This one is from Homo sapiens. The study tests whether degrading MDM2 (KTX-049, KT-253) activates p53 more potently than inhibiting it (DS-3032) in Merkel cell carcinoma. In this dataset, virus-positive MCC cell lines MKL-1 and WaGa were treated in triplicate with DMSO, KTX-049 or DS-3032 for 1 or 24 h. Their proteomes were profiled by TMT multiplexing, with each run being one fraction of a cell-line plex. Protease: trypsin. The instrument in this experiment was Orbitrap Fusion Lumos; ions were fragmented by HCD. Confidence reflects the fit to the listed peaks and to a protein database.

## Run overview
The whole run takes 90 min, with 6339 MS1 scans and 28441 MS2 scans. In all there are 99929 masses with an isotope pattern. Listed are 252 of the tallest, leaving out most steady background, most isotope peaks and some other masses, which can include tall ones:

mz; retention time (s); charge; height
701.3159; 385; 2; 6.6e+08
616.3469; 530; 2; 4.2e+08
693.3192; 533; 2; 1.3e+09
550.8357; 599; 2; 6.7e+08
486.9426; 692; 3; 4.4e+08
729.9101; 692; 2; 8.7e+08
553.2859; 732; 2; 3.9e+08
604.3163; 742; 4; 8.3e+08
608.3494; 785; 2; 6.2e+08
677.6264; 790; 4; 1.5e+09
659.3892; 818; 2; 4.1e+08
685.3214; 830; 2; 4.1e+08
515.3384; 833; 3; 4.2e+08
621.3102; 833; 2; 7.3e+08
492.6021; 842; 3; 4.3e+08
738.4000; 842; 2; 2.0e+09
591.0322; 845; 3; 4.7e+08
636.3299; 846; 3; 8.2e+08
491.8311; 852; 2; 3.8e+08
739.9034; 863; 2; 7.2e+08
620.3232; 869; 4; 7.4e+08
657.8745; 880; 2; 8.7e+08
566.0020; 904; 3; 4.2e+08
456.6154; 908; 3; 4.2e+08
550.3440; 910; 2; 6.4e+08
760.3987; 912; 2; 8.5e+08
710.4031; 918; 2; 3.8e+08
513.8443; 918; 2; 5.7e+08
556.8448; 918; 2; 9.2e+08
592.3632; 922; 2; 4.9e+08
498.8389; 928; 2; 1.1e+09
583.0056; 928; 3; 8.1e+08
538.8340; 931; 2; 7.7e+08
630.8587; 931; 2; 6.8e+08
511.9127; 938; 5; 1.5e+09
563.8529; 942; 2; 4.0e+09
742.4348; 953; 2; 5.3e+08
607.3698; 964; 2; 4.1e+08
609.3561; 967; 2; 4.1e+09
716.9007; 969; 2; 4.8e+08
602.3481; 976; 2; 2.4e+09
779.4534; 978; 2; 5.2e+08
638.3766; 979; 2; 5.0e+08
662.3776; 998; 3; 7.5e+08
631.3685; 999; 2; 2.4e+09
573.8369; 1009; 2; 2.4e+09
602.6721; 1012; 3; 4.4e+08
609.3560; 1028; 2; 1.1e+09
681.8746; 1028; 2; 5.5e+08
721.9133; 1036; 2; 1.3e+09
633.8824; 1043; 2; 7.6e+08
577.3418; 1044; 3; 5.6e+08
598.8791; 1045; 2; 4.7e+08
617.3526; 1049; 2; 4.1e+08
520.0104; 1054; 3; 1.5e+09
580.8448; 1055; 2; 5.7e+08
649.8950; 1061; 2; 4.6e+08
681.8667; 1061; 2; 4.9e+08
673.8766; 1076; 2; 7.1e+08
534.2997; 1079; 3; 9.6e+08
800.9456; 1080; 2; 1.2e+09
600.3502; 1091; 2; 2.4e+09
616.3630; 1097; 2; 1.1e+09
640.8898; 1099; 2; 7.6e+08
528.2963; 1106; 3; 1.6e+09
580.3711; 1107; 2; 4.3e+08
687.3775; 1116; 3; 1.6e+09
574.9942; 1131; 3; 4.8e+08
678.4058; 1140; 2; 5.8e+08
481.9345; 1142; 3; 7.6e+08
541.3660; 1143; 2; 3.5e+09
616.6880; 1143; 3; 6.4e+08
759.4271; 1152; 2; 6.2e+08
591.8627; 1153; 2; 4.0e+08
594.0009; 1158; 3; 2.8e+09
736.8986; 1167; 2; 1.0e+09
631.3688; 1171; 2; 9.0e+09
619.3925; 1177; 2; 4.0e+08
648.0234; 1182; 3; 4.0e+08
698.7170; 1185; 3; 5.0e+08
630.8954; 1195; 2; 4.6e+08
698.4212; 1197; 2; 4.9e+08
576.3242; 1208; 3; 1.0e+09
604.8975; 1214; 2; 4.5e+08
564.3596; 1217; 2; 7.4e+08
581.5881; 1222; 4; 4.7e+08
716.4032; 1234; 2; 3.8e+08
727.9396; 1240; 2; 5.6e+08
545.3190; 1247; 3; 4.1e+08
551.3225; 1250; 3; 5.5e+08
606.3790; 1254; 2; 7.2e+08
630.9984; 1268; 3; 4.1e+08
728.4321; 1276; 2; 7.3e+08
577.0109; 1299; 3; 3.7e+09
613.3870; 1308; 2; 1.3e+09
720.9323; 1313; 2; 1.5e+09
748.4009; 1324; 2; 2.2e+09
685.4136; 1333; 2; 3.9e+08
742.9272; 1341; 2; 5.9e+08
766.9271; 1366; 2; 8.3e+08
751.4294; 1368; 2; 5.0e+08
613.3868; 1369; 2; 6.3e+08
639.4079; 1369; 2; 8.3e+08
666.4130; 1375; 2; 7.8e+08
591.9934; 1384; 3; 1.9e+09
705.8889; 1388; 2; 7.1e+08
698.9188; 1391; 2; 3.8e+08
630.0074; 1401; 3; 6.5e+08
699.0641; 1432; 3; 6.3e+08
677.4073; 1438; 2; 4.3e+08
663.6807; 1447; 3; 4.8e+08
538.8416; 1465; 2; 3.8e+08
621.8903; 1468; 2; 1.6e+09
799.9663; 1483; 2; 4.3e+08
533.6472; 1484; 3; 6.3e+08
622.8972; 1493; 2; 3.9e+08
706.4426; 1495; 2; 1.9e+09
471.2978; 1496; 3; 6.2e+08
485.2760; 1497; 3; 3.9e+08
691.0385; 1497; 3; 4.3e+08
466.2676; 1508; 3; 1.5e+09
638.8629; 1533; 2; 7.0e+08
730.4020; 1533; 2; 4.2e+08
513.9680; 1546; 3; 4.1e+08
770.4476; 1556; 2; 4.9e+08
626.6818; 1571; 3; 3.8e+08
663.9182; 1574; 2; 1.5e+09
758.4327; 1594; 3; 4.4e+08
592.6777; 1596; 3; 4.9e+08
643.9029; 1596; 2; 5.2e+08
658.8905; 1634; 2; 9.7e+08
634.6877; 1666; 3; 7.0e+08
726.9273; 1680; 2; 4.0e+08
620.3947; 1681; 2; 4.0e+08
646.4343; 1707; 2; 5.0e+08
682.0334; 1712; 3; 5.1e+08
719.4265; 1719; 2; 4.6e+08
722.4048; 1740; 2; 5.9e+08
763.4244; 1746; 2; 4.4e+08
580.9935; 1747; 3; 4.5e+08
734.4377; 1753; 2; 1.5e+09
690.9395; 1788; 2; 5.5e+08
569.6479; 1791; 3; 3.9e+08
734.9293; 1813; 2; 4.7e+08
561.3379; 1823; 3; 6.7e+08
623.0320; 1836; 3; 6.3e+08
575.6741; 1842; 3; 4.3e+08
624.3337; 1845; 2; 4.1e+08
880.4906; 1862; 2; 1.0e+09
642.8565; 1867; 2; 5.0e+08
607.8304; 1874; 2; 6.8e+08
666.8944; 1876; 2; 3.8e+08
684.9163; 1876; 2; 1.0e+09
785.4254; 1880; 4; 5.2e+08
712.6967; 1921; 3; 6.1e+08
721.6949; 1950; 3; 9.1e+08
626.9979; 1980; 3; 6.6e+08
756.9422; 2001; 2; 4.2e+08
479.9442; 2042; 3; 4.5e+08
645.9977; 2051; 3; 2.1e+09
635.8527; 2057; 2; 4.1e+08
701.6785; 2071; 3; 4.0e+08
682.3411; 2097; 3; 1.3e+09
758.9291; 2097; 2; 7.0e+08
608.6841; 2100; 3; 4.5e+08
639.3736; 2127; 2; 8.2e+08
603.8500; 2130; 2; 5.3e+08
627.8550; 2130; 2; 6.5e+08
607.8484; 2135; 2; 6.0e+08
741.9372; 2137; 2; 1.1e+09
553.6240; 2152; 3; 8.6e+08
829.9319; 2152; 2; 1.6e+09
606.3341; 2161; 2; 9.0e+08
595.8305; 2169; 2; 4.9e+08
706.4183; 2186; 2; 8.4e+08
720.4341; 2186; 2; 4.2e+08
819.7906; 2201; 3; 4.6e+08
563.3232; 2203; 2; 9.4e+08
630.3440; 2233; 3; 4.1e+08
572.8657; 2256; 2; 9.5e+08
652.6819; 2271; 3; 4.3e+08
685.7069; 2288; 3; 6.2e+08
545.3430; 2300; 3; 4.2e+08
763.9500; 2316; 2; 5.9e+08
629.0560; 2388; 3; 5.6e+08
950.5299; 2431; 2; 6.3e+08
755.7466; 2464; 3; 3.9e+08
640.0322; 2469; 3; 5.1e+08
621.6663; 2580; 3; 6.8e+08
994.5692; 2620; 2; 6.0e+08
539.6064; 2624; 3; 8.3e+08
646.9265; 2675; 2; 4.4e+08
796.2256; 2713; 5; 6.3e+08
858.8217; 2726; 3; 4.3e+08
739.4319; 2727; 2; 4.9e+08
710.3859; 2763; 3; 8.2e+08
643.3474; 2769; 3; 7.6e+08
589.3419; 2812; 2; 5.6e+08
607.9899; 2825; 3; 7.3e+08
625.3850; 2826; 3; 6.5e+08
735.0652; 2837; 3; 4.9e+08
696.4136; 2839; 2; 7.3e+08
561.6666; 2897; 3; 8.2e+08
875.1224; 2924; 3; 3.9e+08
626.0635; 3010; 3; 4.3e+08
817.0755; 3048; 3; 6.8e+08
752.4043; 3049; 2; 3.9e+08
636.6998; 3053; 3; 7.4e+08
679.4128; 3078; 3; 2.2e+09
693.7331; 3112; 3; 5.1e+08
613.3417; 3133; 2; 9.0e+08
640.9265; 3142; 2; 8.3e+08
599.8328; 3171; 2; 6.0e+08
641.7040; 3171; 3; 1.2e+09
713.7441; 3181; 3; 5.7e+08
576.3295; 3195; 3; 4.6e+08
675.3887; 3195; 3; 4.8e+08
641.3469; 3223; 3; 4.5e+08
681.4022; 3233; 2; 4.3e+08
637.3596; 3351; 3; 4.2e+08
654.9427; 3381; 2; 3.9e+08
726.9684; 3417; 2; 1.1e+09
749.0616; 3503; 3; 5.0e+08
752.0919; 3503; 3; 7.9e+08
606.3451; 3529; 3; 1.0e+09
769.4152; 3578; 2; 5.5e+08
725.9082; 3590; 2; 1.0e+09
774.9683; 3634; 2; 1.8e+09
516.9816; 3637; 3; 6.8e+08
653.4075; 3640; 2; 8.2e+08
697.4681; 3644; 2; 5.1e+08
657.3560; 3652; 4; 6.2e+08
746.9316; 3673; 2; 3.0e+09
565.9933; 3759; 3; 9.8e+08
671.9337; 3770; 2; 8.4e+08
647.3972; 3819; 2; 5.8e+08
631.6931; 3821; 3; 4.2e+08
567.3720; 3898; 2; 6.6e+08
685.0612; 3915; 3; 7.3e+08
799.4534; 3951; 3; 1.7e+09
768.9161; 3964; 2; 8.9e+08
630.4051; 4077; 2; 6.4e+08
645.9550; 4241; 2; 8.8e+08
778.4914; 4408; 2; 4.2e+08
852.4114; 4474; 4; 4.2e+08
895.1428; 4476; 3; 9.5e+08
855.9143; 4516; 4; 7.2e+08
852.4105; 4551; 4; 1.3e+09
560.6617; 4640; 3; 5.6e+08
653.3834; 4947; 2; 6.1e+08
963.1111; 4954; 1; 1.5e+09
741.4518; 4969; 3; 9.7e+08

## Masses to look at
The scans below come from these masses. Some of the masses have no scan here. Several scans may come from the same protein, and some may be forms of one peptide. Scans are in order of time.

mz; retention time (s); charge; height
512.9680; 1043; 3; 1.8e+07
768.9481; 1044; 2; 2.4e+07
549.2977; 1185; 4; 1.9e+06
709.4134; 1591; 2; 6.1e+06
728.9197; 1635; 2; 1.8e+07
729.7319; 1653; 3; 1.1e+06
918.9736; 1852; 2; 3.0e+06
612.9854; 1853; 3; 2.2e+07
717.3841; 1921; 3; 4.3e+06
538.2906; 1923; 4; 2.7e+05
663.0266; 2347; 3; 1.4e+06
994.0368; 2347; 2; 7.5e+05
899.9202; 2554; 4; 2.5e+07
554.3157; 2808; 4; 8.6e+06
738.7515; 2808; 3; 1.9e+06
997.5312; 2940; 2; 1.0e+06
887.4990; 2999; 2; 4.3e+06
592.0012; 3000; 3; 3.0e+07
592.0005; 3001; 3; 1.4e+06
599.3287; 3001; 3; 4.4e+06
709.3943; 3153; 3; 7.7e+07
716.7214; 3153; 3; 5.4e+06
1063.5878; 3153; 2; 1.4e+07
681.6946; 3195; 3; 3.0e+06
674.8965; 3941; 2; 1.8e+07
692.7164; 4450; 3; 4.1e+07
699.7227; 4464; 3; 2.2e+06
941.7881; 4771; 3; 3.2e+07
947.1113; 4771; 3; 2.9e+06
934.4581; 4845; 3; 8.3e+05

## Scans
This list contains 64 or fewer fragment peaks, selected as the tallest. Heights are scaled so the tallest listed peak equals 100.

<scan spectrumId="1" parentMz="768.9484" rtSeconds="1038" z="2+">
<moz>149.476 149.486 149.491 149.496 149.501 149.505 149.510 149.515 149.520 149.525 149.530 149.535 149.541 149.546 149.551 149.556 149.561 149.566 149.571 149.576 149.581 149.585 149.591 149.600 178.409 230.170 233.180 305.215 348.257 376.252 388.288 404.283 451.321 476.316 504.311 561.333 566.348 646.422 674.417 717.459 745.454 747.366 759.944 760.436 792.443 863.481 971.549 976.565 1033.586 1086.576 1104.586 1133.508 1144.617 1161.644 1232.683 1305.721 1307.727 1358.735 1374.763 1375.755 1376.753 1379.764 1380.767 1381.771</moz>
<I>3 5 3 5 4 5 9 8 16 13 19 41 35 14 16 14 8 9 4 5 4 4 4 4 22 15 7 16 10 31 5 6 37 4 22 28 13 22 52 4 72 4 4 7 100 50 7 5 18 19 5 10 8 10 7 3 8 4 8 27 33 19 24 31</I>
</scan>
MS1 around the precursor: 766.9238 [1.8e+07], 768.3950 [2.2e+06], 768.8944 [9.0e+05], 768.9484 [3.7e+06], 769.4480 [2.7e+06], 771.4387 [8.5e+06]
Shortlist:
- [TMTpro]-AQGIAPEDK[TMTpro]	secure
Fragment assignments: y1 = 451.321 | y2 = 566.348 | y4 = 792.443 | y5 = 863.481 | y6 = 976.565 | y7 = 1033.586 | y8 = 1161.644 | b1 = 376.252 | b2 = 504.311 | b3 = 561.333 | b4 = 674.417 | b5 = 745.454 | b7 = 971.549 | b8 = 1086.576 | y8-NH3 = 1144.617 | a1 = 348.257 | a2 = 476.316 | a4 = 646.422 | a5 = 717.459 | prec-H2O++ = 759.944 | prec-NH3++ = 760.436 | cleaved tag = 305.215

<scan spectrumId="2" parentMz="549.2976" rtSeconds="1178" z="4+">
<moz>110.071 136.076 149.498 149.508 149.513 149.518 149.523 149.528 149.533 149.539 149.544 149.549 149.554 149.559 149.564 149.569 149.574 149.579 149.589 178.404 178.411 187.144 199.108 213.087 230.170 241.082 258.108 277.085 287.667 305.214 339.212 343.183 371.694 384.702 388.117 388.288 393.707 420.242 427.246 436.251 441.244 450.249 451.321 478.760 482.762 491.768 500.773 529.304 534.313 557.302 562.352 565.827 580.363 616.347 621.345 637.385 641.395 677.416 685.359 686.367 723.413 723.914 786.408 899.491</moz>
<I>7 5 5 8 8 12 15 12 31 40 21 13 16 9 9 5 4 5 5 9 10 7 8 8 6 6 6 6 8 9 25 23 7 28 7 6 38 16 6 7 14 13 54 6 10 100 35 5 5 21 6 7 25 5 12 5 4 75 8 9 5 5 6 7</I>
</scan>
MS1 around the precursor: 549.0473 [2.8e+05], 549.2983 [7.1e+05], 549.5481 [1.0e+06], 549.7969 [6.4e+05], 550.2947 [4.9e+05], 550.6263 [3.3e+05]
Shortlist:
- [TMTpro]-DHQTITIQEM[Oxidation]PEK[TMTpro]	secure
Fragment assignments: y1 = 451.321 | y2 = 580.363 | y3 = 677.416 | y3++ = 339.212 | b1 = 420.242 | b2 = 557.302 | b3 = 685.359 | b3++ = 343.183 | b4 = 786.408 | b4++ = 393.707 | b5 = 899.491 | b5++ = 450.249 | b6++ = 500.773 | b8++ = 621.345 | y2-H2O = 562.352 | b4-H2O++ = 384.702 | b5-H2O++ = 441.244 | b6-H2O++ = 491.768 | a2 = 529.304 | int(QE) = 258.108 | int(EM[Oxidation]) = 277.085 | imm(H) = 110.071 | cleaved tag = 305.214

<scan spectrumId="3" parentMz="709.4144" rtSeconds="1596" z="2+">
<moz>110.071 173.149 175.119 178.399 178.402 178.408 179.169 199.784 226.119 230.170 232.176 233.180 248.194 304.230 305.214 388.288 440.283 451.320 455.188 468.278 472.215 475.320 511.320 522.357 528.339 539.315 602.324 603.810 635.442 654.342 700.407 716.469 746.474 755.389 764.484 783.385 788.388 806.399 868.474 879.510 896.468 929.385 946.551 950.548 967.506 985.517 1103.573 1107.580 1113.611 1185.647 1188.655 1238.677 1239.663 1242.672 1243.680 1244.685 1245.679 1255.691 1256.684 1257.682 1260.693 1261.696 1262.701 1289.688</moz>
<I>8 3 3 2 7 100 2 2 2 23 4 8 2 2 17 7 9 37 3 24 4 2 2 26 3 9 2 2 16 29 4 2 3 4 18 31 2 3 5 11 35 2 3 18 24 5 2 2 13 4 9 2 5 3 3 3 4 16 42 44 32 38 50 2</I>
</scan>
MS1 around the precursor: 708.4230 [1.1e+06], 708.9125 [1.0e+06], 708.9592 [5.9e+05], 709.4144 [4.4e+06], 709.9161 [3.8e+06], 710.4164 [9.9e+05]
Shortlist:
- [TMTpro]-YADELAK[TMTpro]	secure
Fragment assignments: y1 = 451.320 | y2 = 522.357 | y3 = 635.442 | y4 = 764.484 | y5 = 879.510 | y6 = 950.548 | b1 = 468.278 | b2 = 539.315 | b3 = 654.342 | b4 = 783.385 | b5 = 896.468 | b6 = 967.506 | y4-H2O = 746.474 | a1 = 440.283 | a2 = 511.320 | a4 = 755.389 | a5 = 868.474 | prec-H2O++ = 700.407 | cleaved tag = 305.214

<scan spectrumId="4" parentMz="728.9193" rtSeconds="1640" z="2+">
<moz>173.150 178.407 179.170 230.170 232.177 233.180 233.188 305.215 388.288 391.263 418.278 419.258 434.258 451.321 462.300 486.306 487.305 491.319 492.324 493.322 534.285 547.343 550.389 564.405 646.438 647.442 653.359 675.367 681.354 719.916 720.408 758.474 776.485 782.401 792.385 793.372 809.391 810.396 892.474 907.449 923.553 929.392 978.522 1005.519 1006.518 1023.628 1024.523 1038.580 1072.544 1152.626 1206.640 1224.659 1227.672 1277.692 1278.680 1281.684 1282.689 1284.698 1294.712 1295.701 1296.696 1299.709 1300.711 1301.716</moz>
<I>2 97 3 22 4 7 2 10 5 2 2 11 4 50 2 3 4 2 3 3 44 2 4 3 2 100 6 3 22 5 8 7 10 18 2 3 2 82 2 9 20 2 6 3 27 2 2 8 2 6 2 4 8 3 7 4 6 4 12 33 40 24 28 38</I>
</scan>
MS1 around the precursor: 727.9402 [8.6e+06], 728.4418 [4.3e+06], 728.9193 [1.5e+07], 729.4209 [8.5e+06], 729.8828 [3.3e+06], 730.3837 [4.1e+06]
Shortlist:
- [TMTpro]-NDFEPVK[TMTpro]	secure
Fragment assignments: y1 = 451.321 | y2 = 550.389 | y3 = 647.442 | y4 = 776.485 | y5 = 923.553 | y6 = 1038.580 | b1 = 419.258 | b2 = 534.285 | b3 = 681.354 | b4 = 810.396 | b5 = 907.449 | b6 = 1006.518 | y4-H2O = 758.474 | b4-H2O = 792.385 | b4-NH3 = 793.372 | a1 = 391.263 | a3 = 653.359 | a4 = 782.401 | a6 = 978.522 | prec-H2O++ = 719.916 | prec-NH3++ = 720.408 | cleaved tag = 305.215

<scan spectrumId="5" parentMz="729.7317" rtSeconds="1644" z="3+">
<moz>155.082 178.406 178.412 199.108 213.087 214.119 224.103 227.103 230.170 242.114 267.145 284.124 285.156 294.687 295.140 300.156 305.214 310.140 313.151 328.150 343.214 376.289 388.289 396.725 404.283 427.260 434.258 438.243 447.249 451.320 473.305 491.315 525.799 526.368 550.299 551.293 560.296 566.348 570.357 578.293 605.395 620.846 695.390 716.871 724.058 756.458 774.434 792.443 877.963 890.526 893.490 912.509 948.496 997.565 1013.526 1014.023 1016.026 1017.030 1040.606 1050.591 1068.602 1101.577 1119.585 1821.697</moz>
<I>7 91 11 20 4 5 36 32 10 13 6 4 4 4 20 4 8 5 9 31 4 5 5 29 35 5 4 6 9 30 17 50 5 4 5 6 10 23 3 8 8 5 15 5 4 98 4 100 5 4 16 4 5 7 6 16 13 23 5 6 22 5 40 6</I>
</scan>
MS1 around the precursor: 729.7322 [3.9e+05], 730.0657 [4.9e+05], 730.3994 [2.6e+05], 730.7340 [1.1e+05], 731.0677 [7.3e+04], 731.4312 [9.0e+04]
Shortlist:
- [TMTpro]-VSPPAPGSAPETPEDK[TMTpro]	secure
Fragment assignments: y1 = 451.320 | y2 = 566.348 | y3 = 695.390 | y4 = 792.443 | y4++ = 396.725 | y5 = 893.490 | y5++ = 447.249 | y7 = 1119.585 | y7++ = 560.296 | b1 = 404.283 | b2 = 491.315 | b5 = 756.458 | b8 = 997.565 | b9 = 1068.602 | y4-H2O = 774.434 | y5-H2O++ = 438.243 | y7-H2O = 1101.577 | y7-H2O++ = 551.293 | b2-H2O = 473.305 | b3-H2O = 570.357 | b9-H2O = 1050.591 | a1 = 376.289 | a9 = 1040.606 | prec-NH3+++ = 724.058 | int(PG) = 155.082 | int(TP) = 199.108 | int(PGS-H2O) = 224.103 | int(PE) = 227.103 | int(PGS) = 242.114 | int(PET-H2O) = 310.140 | int(APGS) = 313.151 | int(PET) = 328.150 | cleaved tag = 305.214

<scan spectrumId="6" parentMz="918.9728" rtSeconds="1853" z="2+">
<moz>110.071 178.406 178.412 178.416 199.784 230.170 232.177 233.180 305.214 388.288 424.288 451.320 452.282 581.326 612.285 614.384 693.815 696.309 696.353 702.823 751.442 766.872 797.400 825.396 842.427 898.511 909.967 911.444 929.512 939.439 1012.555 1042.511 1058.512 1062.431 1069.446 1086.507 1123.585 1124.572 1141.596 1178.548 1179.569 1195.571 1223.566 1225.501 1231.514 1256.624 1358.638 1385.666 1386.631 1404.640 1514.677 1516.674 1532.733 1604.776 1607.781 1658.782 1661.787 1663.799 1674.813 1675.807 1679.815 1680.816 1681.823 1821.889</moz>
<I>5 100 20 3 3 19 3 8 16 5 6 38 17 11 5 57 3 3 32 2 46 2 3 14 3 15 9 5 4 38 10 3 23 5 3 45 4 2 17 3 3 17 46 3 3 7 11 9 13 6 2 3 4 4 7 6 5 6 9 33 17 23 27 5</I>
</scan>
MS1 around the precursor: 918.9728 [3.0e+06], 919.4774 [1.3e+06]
Shortlist:
- [TMTpro]-FEDENFHYK[TMTpro]	secure
Fragment assignments: y1 = 451.320 | y2 = 614.384 | y3 = 751.442 | y4 = 898.511 | y5 = 1012.555 | y6 = 1141.596 | y7 = 1256.624 | y8 = 1385.666 | b1 = 452.282 | b2 = 581.326 | b3 = 696.353 | b4 = 825.396 | b5 = 939.439 | b6 = 1086.507 | b7 = 1223.566 | b7++ = 612.285 | b8 = 1386.631 | b8++ = 693.815 | y6-H2O = 1123.585 | y6-NH3 = 1124.572 | a1 = 424.288 | a4 = 797.400 | a5 = 911.444 | a6 = 1058.512 | a7 = 1195.571 | a8 = 1358.638 | prec-H2O++ = 909.967 | imm(H) = 110.071 | cleaved tag = 305.214

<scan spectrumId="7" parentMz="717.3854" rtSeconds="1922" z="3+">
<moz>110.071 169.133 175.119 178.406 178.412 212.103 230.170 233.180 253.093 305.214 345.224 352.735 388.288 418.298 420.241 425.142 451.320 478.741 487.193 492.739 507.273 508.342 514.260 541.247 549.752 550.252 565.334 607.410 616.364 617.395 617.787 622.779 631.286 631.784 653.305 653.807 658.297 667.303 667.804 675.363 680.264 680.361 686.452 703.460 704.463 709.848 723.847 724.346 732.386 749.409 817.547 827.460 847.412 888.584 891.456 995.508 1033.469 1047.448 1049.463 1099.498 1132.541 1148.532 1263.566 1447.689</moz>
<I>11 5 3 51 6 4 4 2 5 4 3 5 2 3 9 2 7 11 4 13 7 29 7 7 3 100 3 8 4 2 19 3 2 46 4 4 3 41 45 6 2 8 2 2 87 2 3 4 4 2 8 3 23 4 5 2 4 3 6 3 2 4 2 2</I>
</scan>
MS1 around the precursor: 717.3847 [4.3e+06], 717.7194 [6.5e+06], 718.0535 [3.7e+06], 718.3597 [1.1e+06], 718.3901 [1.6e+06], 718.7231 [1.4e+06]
Shortlist:
- [TMTpro]-DSPAGDHDYALPVGK[TMTpro]	secure
Fragment assignments: y1 = 451.320 | y2 = 508.342 | y3 = 607.410 | y4 = 704.463 | y4++ = 352.735 | y5 = 817.547 | y6 = 888.584 | b1 = 420.241 | b2 = 507.273 | b4 = 675.363 | b5 = 732.386 | b6 = 847.412 | b7++ = 492.739 | b8 = 1099.498 | b8++ = 550.252 | b9++ = 631.784 | b10++ = 667.303 | b11++ = 723.847 | y4-H2O = 686.452 | b8-H2O++ = 541.247 | b9-H2O++ = 622.779 | b10-H2O++ = 658.297 | int(DH) = 253.093 | int(GDHD) = 425.142 | int(HDYA) = 487.193 | imm(H) = 110.071 | cleaved tag = 305.214 | b10++ 13C = 667.804 | b11++ 13C = 724.346

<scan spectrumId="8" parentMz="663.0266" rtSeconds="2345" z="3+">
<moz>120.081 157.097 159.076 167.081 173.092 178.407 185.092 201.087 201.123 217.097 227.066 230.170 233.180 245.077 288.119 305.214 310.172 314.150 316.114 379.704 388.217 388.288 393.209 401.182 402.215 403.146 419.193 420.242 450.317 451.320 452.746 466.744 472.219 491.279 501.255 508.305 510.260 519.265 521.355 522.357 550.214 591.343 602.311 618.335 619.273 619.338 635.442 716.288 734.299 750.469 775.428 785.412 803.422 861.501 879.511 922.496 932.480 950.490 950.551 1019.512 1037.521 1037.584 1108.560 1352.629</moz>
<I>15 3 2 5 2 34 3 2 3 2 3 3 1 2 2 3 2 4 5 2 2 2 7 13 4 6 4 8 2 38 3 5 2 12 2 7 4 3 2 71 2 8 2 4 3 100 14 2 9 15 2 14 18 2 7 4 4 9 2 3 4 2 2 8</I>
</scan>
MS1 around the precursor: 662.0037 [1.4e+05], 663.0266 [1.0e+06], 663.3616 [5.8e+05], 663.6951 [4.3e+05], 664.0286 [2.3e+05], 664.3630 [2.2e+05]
Shortlist:
- [TMTpro]-DAQPSFSAEDIAK[TMTpro]	secure
Fragment assignments: y1 = 451.320 | y2 = 522.357 | y3 = 635.442 | y4 = 750.469 | y5 = 879.511 | y6 = 950.551 | y7 = 1037.584 | b1 = 420.242 | b2 = 491.279 | b3 = 619.338 | b5 = 803.422 | b6 = 950.490 | b7 = 1037.521 | b8 = 1108.560 | b10 = 1352.629 | y5-H2O = 861.501 | b3-NH3 = 602.311 | b5-H2O = 785.412 | b6-H2O = 932.480 | b7-H2O = 1019.512 | a3 = 591.343 | a5 = 775.428 | a6 = 922.496 | int(PS-CO) = 157.097 | int(SA) = 159.076 | int(PS-H2O) = 167.081 | int(AE-CO) = 173.092 | int(PS) = 185.092 | int(AE) = 201.087 | int(ED-H2O) = 227.066 | int(ED) = 245.077 | int(SAE) = 288.119 | int(AED) = 316.114 | int(SAED) = 403.146 | int(PSFS) = 419.193 | int(PSFSAE) = 619.273 | imm(F) = 120.081 | cleaved tag = 305.214

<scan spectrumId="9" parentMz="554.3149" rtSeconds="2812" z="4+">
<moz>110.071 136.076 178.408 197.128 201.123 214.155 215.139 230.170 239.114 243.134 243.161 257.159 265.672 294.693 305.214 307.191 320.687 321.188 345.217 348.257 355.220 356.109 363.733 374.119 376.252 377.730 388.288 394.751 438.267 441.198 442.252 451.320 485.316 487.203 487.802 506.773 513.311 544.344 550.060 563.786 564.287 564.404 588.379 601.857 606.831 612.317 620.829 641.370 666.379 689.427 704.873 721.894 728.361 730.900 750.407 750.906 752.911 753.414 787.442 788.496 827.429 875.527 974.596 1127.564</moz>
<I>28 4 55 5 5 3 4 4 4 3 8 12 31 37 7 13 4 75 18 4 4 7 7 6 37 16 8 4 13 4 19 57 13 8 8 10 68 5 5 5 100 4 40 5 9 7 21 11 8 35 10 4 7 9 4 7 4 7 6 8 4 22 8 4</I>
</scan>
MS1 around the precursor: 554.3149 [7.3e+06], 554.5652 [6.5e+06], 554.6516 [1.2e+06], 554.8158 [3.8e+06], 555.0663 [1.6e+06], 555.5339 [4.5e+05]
Shortlist:
- [TMTpro]-AHQLEEDIVSVTHK[TMTpro]	secure
Fragment assignments: y1 = 451.320 | y2 = 588.379 | y2++ = 294.693 | y3 = 689.427 | y3++ = 345.217 | y4 = 788.496 | y4++ = 394.751 | y5 = 875.527 | y5++ = 438.267 | y6 = 974.596 | y6++ = 487.802 | y7++ = 544.344 | y8++ = 601.857 | y9++ = 666.379 | y10++ = 730.900 | y11++ = 787.442 | b1 = 376.252 | b2 = 513.311 | b2++ = 257.159 | b3 = 641.370 | b3++ = 321.188 | b4++ = 377.730 | b5++ = 442.252 | b6++ = 506.773 | b7 = 1127.564 | b7++ = 564.287 | b8++ = 620.829 | y10-H2O++ = 721.894 | b8-NH3++ = 612.317 | b10-H2O++ = 704.873 | a1 = 348.257 | a2 = 485.316 | prec-NH3++++ = 550.060 | int(VT) = 201.123 | int(LE-CO) = 215.139 | int(TH) = 239.114 | int(LE) = 243.134 | int(EED-H2O) = 356.109 | int(EED) = 374.119 | int(LEED) = 487.203 | imm(H) = 110.071 | cleaved tag = 305.214

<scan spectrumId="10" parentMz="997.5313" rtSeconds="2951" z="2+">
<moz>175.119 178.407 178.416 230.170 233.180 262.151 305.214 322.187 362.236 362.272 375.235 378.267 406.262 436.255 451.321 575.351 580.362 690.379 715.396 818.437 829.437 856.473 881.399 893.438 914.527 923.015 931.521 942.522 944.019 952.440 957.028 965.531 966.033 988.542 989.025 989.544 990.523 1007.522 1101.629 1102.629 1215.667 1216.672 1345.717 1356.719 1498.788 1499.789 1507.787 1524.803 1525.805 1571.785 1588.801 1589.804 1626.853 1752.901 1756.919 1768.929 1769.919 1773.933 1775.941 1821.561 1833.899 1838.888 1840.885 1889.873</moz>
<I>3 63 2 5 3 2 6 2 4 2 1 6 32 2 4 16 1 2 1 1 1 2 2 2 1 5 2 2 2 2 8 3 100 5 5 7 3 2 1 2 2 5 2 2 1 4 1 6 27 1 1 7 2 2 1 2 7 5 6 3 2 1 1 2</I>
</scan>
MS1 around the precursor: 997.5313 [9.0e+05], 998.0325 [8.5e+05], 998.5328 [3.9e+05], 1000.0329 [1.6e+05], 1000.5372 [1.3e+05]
Shortlist:
- [TMTpro]-TPM[Oxidation]ENIGLQDSLLSR	secure
Fragment assignments: y1 = 175.119 | y2 = 262.151 | y3 = 375.235 | y5 = 575.351 | y6 = 690.379 | y7 = 818.437 | y8 = 931.521 | y9 = 988.542 | y10 = 1101.629 | y11 = 1215.667 | y14 = 1588.801 | b1 = 406.262 | b5 = 893.438 | y14-CH4SO = 1524.803 | y14-NH3 = 1571.785 | b4-CH4SO = 715.396 | b5-CH4SO = 829.437 | b6-CH4SO = 942.522 | a1 = 378.267 | prec-CH4SO++ = 965.531 | prec-NH3++ = 989.025 | cleaved tag = 305.214

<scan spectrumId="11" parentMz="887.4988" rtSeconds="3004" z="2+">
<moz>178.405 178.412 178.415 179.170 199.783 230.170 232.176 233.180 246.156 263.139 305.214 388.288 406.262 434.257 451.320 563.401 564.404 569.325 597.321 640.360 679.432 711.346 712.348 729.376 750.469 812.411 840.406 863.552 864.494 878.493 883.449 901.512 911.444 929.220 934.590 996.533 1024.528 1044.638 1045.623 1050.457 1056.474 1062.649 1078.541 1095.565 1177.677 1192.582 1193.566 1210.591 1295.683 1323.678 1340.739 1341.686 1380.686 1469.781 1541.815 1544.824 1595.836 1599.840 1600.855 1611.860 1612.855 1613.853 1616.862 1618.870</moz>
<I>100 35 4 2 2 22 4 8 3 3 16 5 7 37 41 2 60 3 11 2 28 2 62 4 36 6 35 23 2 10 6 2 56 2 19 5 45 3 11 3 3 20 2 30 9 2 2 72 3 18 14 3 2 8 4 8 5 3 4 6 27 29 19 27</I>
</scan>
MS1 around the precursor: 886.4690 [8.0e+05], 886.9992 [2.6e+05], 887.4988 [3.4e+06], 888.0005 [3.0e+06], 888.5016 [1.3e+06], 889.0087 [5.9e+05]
Shortlist:
- [TMTpro]-EYDQALADLK[TMTpro]	secure
Fragment assignments: y1 = 451.320 | y2 = 564.404 | y3 = 679.432 | y4 = 750.469 | y5 = 863.552 | y6 = 934.590 | y7 = 1062.649 | y8 = 1177.677 | y9 = 1340.739 | b1 = 434.257 | b2 = 597.321 | b3 = 712.348 | b4 = 840.406 | b5 = 911.444 | b6 = 1024.528 | b7 = 1095.565 | b8 = 1210.591 | b9 = 1323.678 | y7-H2O = 1044.638 | y7-NH3 = 1045.623 | b7-NH3 = 1078.541 | b8-H2O = 1192.582 | b8-NH3 = 1193.566 | a1 = 406.262 | a2 = 569.325 | a4 = 812.411 | a5 = 883.449 | a6 = 996.533 | a9 = 1295.683 | prec-H2O++ = 878.493 | cleaved tag = 305.214

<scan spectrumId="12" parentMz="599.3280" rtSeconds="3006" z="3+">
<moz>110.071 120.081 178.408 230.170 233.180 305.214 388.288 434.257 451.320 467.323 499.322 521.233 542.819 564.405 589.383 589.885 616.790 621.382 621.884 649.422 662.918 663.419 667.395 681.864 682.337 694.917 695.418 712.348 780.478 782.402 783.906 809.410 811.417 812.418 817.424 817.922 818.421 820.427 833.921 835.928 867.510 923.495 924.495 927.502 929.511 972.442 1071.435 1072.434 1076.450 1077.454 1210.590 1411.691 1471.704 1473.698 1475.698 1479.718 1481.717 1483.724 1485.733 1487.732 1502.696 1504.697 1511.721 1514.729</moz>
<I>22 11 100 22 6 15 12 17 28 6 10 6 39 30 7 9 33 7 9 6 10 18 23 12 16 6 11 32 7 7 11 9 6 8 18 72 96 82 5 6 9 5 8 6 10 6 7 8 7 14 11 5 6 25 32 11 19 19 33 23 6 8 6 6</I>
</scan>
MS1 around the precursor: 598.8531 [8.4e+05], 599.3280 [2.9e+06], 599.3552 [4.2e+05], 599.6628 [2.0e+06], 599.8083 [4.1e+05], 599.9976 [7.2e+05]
Shortlist:
- [TMTpro]-EYDQALADLK[TMTpro] and a sodium ion in place of a proton (+21.982 Da), position not fixed by the fragments	outside chance
Fragment assignments: y1 = 451.320 | y2 = 564.405 | y7++ = 542.819 | y9++ = 681.864 | b1 = 434.257 | b3 = 712.348 | cleaved tag = 305.214

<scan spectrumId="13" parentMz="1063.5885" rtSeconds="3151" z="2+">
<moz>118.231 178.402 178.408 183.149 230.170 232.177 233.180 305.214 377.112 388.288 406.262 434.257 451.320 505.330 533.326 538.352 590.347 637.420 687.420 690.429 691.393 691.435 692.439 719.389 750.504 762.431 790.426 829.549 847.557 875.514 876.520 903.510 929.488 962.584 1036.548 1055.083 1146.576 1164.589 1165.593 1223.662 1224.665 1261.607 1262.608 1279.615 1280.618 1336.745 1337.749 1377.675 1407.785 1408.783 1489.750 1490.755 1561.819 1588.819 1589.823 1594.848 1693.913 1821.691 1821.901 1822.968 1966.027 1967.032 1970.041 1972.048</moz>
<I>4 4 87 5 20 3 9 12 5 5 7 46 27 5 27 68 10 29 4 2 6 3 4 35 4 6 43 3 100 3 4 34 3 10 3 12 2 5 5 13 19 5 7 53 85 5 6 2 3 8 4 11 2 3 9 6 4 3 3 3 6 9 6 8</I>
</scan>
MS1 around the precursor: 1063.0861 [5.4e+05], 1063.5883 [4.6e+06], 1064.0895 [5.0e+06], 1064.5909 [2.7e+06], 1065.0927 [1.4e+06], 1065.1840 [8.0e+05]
Shortlist:
- [TMTpro]-EVGEAIC[Carbamidomethyl]TDPLVSK[TMTpro]	secure
Fragment assignments: y1 = 451.320 | y2 = 538.352 | y3 = 637.420 | y4 = 750.504 | y5 = 847.557 | y6 = 962.584 | y8 = 1223.662 | y9 = 1336.745 | y10 = 1407.785 | b1 = 434.257 | b2 = 533.326 | b3 = 590.347 | b4 = 719.389 | b5 = 790.426 | b6 = 903.510 | b8 = 1164.589 | b9 = 1279.615 | b11 = 1489.750 | b12 = 1588.819 | y5-H2O = 829.549 | b8-H2O = 1146.576 | b9-H2O = 1261.607 | a1 = 406.262 | a2 = 505.330 | a4 = 691.393 | a5 = 762.431 | a6 = 875.514 | prec-NH3++ = 1055.083 | int(C[Carbamidomethyl]TD) = 377.112 | cleaved tag = 305.214 | b8 13C = 1165.593 | y8 13C = 1224.665 | b9-H2O 13C = 1262.608 | y9 13C = 1337.749

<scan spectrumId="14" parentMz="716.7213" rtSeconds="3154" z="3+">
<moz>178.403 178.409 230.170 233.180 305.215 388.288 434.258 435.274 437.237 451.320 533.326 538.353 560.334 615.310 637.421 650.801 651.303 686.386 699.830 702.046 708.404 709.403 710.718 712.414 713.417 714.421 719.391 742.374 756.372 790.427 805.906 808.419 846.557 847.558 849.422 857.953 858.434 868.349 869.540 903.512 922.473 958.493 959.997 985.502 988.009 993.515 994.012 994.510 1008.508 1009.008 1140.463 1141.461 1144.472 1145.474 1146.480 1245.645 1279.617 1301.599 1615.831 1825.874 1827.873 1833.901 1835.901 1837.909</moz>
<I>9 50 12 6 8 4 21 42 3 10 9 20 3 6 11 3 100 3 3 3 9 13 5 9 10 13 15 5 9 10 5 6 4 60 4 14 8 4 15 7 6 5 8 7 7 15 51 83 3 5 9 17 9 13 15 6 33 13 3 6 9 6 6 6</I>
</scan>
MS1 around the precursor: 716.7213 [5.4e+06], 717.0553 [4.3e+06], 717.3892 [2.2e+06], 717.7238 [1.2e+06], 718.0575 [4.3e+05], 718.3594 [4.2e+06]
Against scan 13, this peptide measures about 21.98 Da heavier. Recurring here: scan 13's b2, b4, b5, b6, y1, y2, y3 and y5. Shifted by that mass: that scan's b9 to 1301.599, y8 to 1245.645.
Shortlist:
- [TMTpro]-EVGEAIC[Carbamidomethyl]TDPLVSK[TMTpro] and a sodium ion in place of a proton (+21.982 Da), position not fixed by the fragments	probable
Fragment assignments: y1 = 451.320 | y2 = 538.353 | y3 = 637.421 | y5 = 847.558 | y8 = 1245.645 | y12 = 1615.831 | y12++ = 808.419 | y13++ = 857.953 | b1 = 434.258 | b2 = 533.326 | b4 = 719.391 | b5 = 790.427 | b6 = 903.512 | b9 = 1301.599 | prec-H2O+++ = 710.718 | cleaved tag = 305.215

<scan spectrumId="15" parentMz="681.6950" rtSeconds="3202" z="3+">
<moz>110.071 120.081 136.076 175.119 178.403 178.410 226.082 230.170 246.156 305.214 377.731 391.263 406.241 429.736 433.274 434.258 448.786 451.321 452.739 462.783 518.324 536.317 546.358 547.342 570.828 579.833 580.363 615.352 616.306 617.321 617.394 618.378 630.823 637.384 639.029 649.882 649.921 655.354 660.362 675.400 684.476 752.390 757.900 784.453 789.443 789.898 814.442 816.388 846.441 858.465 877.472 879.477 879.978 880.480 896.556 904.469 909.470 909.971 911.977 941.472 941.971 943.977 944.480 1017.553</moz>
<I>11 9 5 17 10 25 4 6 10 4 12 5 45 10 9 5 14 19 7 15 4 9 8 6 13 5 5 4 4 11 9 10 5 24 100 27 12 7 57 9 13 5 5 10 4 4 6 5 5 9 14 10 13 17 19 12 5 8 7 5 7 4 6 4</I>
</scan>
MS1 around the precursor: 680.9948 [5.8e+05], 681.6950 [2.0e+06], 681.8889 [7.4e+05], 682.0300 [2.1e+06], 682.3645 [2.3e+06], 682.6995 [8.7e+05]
Shortlist:
- [TMTpro]-NM[Oxidation]DYM[Oxidation]RPDIVALLR	uncertain
Fragment assignments: y1 = 175.119 | y6 = 684.476 | y8 = 896.556 | y8++ = 448.786 | y9-NH3++ = 518.324 | b3-CH4SO = 617.321 | a1 = 391.263 | prec-CH4SO+++ = 660.362 | imm(Y) = 136.076 | cleaved tag = 305.214

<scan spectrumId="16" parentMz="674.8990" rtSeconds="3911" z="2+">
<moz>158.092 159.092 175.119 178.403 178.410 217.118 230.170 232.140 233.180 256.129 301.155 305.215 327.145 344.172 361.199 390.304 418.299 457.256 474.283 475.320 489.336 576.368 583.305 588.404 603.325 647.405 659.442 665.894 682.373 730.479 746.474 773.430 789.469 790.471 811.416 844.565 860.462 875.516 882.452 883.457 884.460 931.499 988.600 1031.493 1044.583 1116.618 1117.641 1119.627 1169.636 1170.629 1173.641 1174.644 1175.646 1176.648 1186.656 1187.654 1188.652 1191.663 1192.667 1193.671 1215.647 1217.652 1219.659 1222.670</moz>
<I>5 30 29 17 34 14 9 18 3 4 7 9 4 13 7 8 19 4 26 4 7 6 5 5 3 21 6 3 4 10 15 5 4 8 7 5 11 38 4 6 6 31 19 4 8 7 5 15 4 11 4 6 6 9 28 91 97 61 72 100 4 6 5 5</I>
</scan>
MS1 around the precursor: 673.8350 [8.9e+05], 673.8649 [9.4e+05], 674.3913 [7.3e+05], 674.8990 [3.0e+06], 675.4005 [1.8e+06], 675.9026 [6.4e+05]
Shortlist:
- [TMTpro]-LASAVELWR	secure
Fragment assignments: y1 = 175.119 | y2 = 361.199 | y3 = 474.283 | y4 = 603.325 | y6 = 773.430 | y7 = 860.462 | y8 = 931.499 | b1 = 418.299 | b2 = 489.336 | b3 = 576.368 | b4 = 647.405 | b5 = 746.474 | b6 = 875.516 | b7 = 988.600 | y1-NH3 = 158.092 | y2-NH3 = 344.172 | y3-NH3 = 457.256 | a1 = 390.304 | prec-H2O++ = 665.894 | imm(W) = 159.092 | cleaved tag = 305.215

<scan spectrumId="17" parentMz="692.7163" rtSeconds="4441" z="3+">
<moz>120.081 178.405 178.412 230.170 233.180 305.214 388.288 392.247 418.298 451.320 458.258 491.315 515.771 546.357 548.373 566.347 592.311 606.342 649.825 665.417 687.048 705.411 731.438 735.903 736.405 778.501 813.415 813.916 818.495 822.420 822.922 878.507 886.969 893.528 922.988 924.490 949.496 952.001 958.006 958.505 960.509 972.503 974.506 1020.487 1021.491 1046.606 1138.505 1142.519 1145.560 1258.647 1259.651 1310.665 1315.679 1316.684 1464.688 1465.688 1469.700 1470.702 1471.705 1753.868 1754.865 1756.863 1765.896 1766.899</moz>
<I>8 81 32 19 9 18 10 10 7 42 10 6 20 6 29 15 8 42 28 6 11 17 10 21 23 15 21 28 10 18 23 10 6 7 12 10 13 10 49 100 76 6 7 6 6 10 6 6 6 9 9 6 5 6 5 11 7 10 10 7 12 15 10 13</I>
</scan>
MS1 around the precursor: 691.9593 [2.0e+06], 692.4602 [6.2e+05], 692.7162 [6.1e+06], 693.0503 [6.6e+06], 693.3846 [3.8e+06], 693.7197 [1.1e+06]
Shortlist:
- [TMTpro]-SVDVILDDDLVDK[TMTpro], carrying a sodium ion in place of a proton (+21.982 Da) at an undetermined site	probable
Fragment assignments: y1 = 451.320 | y2 = 566.347 | y3 = 665.417 | y4 = 778.501 | y5++ = 458.258 | y6++ = 515.771 | y7 = 1145.560 | y8 = 1258.647 | y10++ = 735.903 | b1 = 392.247 | b2 = 491.315 | b3 = 606.342 | b4 = 705.411 | b5 = 818.495 | b7 = 1046.606 | cleaved tag = 305.214 | y10++ 13C = 736.405 | y8 13C = 1259.651

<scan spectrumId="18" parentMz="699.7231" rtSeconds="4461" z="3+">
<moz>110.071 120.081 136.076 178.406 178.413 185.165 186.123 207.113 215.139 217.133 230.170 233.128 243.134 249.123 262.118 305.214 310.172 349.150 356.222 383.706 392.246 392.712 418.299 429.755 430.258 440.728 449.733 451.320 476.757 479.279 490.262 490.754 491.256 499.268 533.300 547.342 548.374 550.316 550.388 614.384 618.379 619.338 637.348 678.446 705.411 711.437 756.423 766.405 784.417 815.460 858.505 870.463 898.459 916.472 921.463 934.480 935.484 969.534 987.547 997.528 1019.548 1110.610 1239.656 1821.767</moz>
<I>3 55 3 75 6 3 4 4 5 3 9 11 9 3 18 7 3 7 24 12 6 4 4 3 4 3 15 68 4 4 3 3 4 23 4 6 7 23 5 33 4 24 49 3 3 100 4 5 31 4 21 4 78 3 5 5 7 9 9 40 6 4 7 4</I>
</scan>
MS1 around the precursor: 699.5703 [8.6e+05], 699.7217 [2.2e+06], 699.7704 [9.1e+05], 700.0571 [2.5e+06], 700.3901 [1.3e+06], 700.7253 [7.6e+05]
Shortlist:
- [TMTpro]-SSASFNVIEFPYK[TMTpro]	secure
Fragment assignments: y1 = 451.320 | y2 = 614.384 | y3 = 711.437 | y3++ = 356.222 | y4 = 858.505 | y4++ = 429.755 | y5 = 987.547 | b1 = 392.246 | b2 = 479.279 | b3 = 550.316 | b4 = 637.348 | b5 = 784.417 | b6 = 898.459 | b7 = 997.528 | b8 = 1110.610 | b9 = 1239.656 | y5-H2O = 969.534 | b4-H2O = 619.338 | b5-H2O = 766.405 | a5 = 756.423 | a6 = 870.463 | int(IE-CO) = 215.139 | int(IE) = 243.134 | int(FN) = 262.118 | int(SFN) = 349.150 | imm(F) = 120.081 | imm(Y) = 136.076 | cleaved tag = 305.214
Likely co-fragmented peptide: [TMTpro]-LEASDGGLDSAELAAELGM[Oxidation]EHQAVVGAVK[TMTpro] (5+), giving b2 = 547.342 | y2 = 550.388 | b3 = 618.379 | y4 = 678.446 | b4 = 705.411 | b7 = 934.480

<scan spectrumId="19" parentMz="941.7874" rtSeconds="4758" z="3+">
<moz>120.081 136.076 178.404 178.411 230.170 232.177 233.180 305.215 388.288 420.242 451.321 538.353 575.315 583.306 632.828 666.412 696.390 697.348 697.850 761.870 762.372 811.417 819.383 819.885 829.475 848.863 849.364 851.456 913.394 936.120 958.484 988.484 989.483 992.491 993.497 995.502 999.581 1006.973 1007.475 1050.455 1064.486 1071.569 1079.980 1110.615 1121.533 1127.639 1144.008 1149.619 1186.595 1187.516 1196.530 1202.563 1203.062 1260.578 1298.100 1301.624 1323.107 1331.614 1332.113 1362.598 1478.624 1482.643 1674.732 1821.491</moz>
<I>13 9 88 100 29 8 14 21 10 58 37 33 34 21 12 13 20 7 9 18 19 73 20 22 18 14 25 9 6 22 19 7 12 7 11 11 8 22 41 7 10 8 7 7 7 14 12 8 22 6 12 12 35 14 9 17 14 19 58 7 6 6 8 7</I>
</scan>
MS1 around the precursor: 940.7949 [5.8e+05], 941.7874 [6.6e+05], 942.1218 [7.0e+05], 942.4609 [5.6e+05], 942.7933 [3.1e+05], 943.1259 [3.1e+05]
Shortlist: no peptide assigned

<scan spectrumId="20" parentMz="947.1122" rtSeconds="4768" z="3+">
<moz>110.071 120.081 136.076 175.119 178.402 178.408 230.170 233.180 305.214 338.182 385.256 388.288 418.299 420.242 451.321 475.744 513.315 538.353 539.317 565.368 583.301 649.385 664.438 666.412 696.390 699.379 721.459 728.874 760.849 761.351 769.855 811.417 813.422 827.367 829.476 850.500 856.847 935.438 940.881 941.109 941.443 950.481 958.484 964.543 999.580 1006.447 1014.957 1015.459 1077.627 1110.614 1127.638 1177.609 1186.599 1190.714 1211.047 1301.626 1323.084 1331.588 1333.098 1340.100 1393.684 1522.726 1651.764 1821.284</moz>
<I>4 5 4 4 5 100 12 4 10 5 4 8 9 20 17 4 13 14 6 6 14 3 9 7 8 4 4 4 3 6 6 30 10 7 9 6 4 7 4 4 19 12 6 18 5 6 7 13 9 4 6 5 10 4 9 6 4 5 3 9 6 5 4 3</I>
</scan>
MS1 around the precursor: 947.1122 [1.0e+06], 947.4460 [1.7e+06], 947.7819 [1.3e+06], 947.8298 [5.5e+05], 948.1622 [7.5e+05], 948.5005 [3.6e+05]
Shortlist: unassigned

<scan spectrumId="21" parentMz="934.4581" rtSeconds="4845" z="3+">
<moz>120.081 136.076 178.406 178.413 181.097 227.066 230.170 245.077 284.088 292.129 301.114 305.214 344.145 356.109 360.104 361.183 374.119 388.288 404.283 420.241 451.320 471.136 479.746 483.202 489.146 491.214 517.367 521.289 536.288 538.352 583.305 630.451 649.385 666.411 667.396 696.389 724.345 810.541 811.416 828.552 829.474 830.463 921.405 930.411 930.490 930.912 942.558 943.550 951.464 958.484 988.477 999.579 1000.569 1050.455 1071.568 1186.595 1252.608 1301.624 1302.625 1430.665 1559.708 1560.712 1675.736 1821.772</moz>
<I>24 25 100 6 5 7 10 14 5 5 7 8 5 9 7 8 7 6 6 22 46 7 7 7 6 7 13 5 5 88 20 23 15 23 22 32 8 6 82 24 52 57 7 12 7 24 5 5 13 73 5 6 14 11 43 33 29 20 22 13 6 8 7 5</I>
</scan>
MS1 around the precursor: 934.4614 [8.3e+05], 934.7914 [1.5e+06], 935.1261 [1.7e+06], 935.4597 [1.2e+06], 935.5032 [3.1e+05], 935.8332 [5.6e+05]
Shortlist:
- [TMTpro]-DYLDFLDDEEDQGIYQSK[TMTpro]	secure
Fragment assignments: y1 = 451.320 | y2 = 538.352 | y3 = 666.411 | y4 = 829.474 | y5 = 942.558 | y6 = 999.579 | b1 = 420.241 | b2 = 583.305 | b3 = 696.389 | b4 = 811.416 | b5 = 958.484 | b6 = 1071.568 | b7 = 1186.595 | b8 = 1301.624 | b9 = 1430.665 | b10 = 1559.708 | y3-NH3 = 649.385 | a5 = 930.490 | int(DE-H2O) = 227.066 | int(DE) = 245.077 | int(YQ) = 292.129 | int(DQG) = 301.114 | int(LDD) = 344.145 | int(DEE-H2O) = 356.109 | int(DDE) = 360.104 | int(DEE) = 374.119 | int(DDEE) = 489.146 | int(DFLD) = 491.214 | imm(F) = 120.081 | imm(Y) = 136.076 | cleaved tag = 305.214 | b8 13C = 1302.625 | b10 13C = 1560.712
Likely co-fragmented peptide: [TMTpro]-VLLPTPPC[Carbamidomethyl]GALQPGFPLQHDGER (3+), giving y3 = 361.183 | b2 = 517.367 | b3 = 630.451 | b5 = 828.552 | y8 = 951.464 | y11 = 1252.608

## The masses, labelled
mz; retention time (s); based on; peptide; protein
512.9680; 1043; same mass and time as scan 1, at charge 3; [TMTpro]-AQGIAPEDK[TMTpro]; PPID
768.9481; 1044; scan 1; [TMTpro]-AQGIAPEDK[TMTpro]; PPID
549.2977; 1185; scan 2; [TMTpro]-DHQTITIQEM[Oxidation]PEK[TMTpro]; MCM3
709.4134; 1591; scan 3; [TMTpro]-YADELAK[TMTpro]; TAX1BP1
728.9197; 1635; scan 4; [TMTpro]-NDFEPVK[TMTpro]; MYO9B
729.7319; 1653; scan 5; [TMTpro]-VSPPAPGSAPETPEDK[TMTpro]; MYO9B
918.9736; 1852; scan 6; [TMTpro]-FEDENFHYK[TMTpro]; PPID
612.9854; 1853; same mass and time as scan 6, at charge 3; [TMTpro]-FEDENFHYK[TMTpro]; PPID
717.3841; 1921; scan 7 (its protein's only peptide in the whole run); [TMTpro]-DSPAGDHDYALPVGK[TMTpro]; CREBZF (rests on one peptide)
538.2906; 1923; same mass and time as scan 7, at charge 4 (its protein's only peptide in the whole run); [TMTpro]-DSPAGDHDYALPVGK[TMTpro]; CREBZF (rests on one peptide)
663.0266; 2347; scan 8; [TMTpro]-DAQPSFSAEDIAK[TMTpro]; MCM3
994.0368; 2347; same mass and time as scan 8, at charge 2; [TMTpro]-DAQPSFSAEDIAK[TMTpro]; MCM3
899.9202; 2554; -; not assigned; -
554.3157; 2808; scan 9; [TMTpro]-AHQLEEDIVSVTHK[TMTpro]; TAX1BP1
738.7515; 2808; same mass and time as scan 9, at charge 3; [TMTpro]-AHQLEEDIVSVTHK[TMTpro]; TAX1BP1
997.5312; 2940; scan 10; [TMTpro]-TPM[Oxidation]ENIGLQDSLLSR; MCM3
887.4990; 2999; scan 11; [TMTpro]-EYDQALADLK[TMTpro]; PPID
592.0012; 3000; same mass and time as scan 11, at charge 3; [TMTpro]-EYDQALADLK[TMTpro]; PPID
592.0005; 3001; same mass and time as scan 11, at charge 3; [TMTpro]-EYDQALADLK[TMTpro]; PPID
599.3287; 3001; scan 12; [TMTpro]-EYDQALADLK[TMTpro] with a sodium ion in place of a proton (+21.982 Da) (unlocalised) (only a guess); PPID, if the peptide is right
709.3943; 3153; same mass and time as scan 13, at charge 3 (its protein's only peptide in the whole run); [TMTpro]-EVGEAIC[Carbamidomethyl]TDPLVSK[TMTpro]; ALDH5A1 (rests on one peptide)
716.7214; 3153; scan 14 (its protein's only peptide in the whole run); [TMTpro]-EVGEAIC[Carbamidomethyl]TDPLVSK[TMTpro] with a sodium ion in place of a proton (+21.982 Da); the site is not settled; ALDH5A1 (rests on one peptide)
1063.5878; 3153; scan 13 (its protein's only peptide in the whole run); [TMTpro]-EVGEAIC[Carbamidomethyl]TDPLVSK[TMTpro]; ALDH5A1 (rests on one peptide)
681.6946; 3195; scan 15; [TMTpro]-NM[Oxidation]DYM[Oxidation]RPDIVALLR (uncertain); MYO9B, if the peptide is right
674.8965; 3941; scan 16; [TMTpro]-LASAVELWR; MYO9B
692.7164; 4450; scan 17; [TMTpro]-SVDVILDDDLVDK[TMTpro] and a sodium ion in place of a proton (+21.982 Da), position not fixed by the fragments; MCM3
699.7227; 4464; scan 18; [TMTpro]-SSASFNVIEFPYK[TMTpro]; ITGAV
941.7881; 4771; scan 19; not assigned; -
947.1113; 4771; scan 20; not assigned; -
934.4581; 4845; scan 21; [TMTpro]-DYLDFLDDEEDQGIYQSK[TMTpro]; MCM3

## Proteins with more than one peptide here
- Scans 1, 6 and 11: 3 peptides of Peptidyl-prolyl cis-trans isomerase D (PPID, Q08752). These scans cover residues 103-111, 322-331 and 333-341 of its 370 residues. Scan 12 may belong here too.
- Scans 2, 8, 10, 17 and 21: 5 peptides of DNA replication licensing factor MCM3 (MCM3, P25205). These scans cover residues 18-35, 195-207, 216-228, 271-283 and 464-478 of its 808 residues.
- Scans 3 and 9: 2 peptides of Tax1-binding protein 1 (TAX1BP1, Q86VP1). These scans cover residues 231-244 and 555-561 of its 789 residues.
- Scans 4, 5 and 16: 3 peptides of Unconventional myosin-IXb (MYO9B, Q13459). These scans cover residues 1260-1275, 1306-1314 and 1606-1612 of its 2157 residues. Scan 15 may belong here too.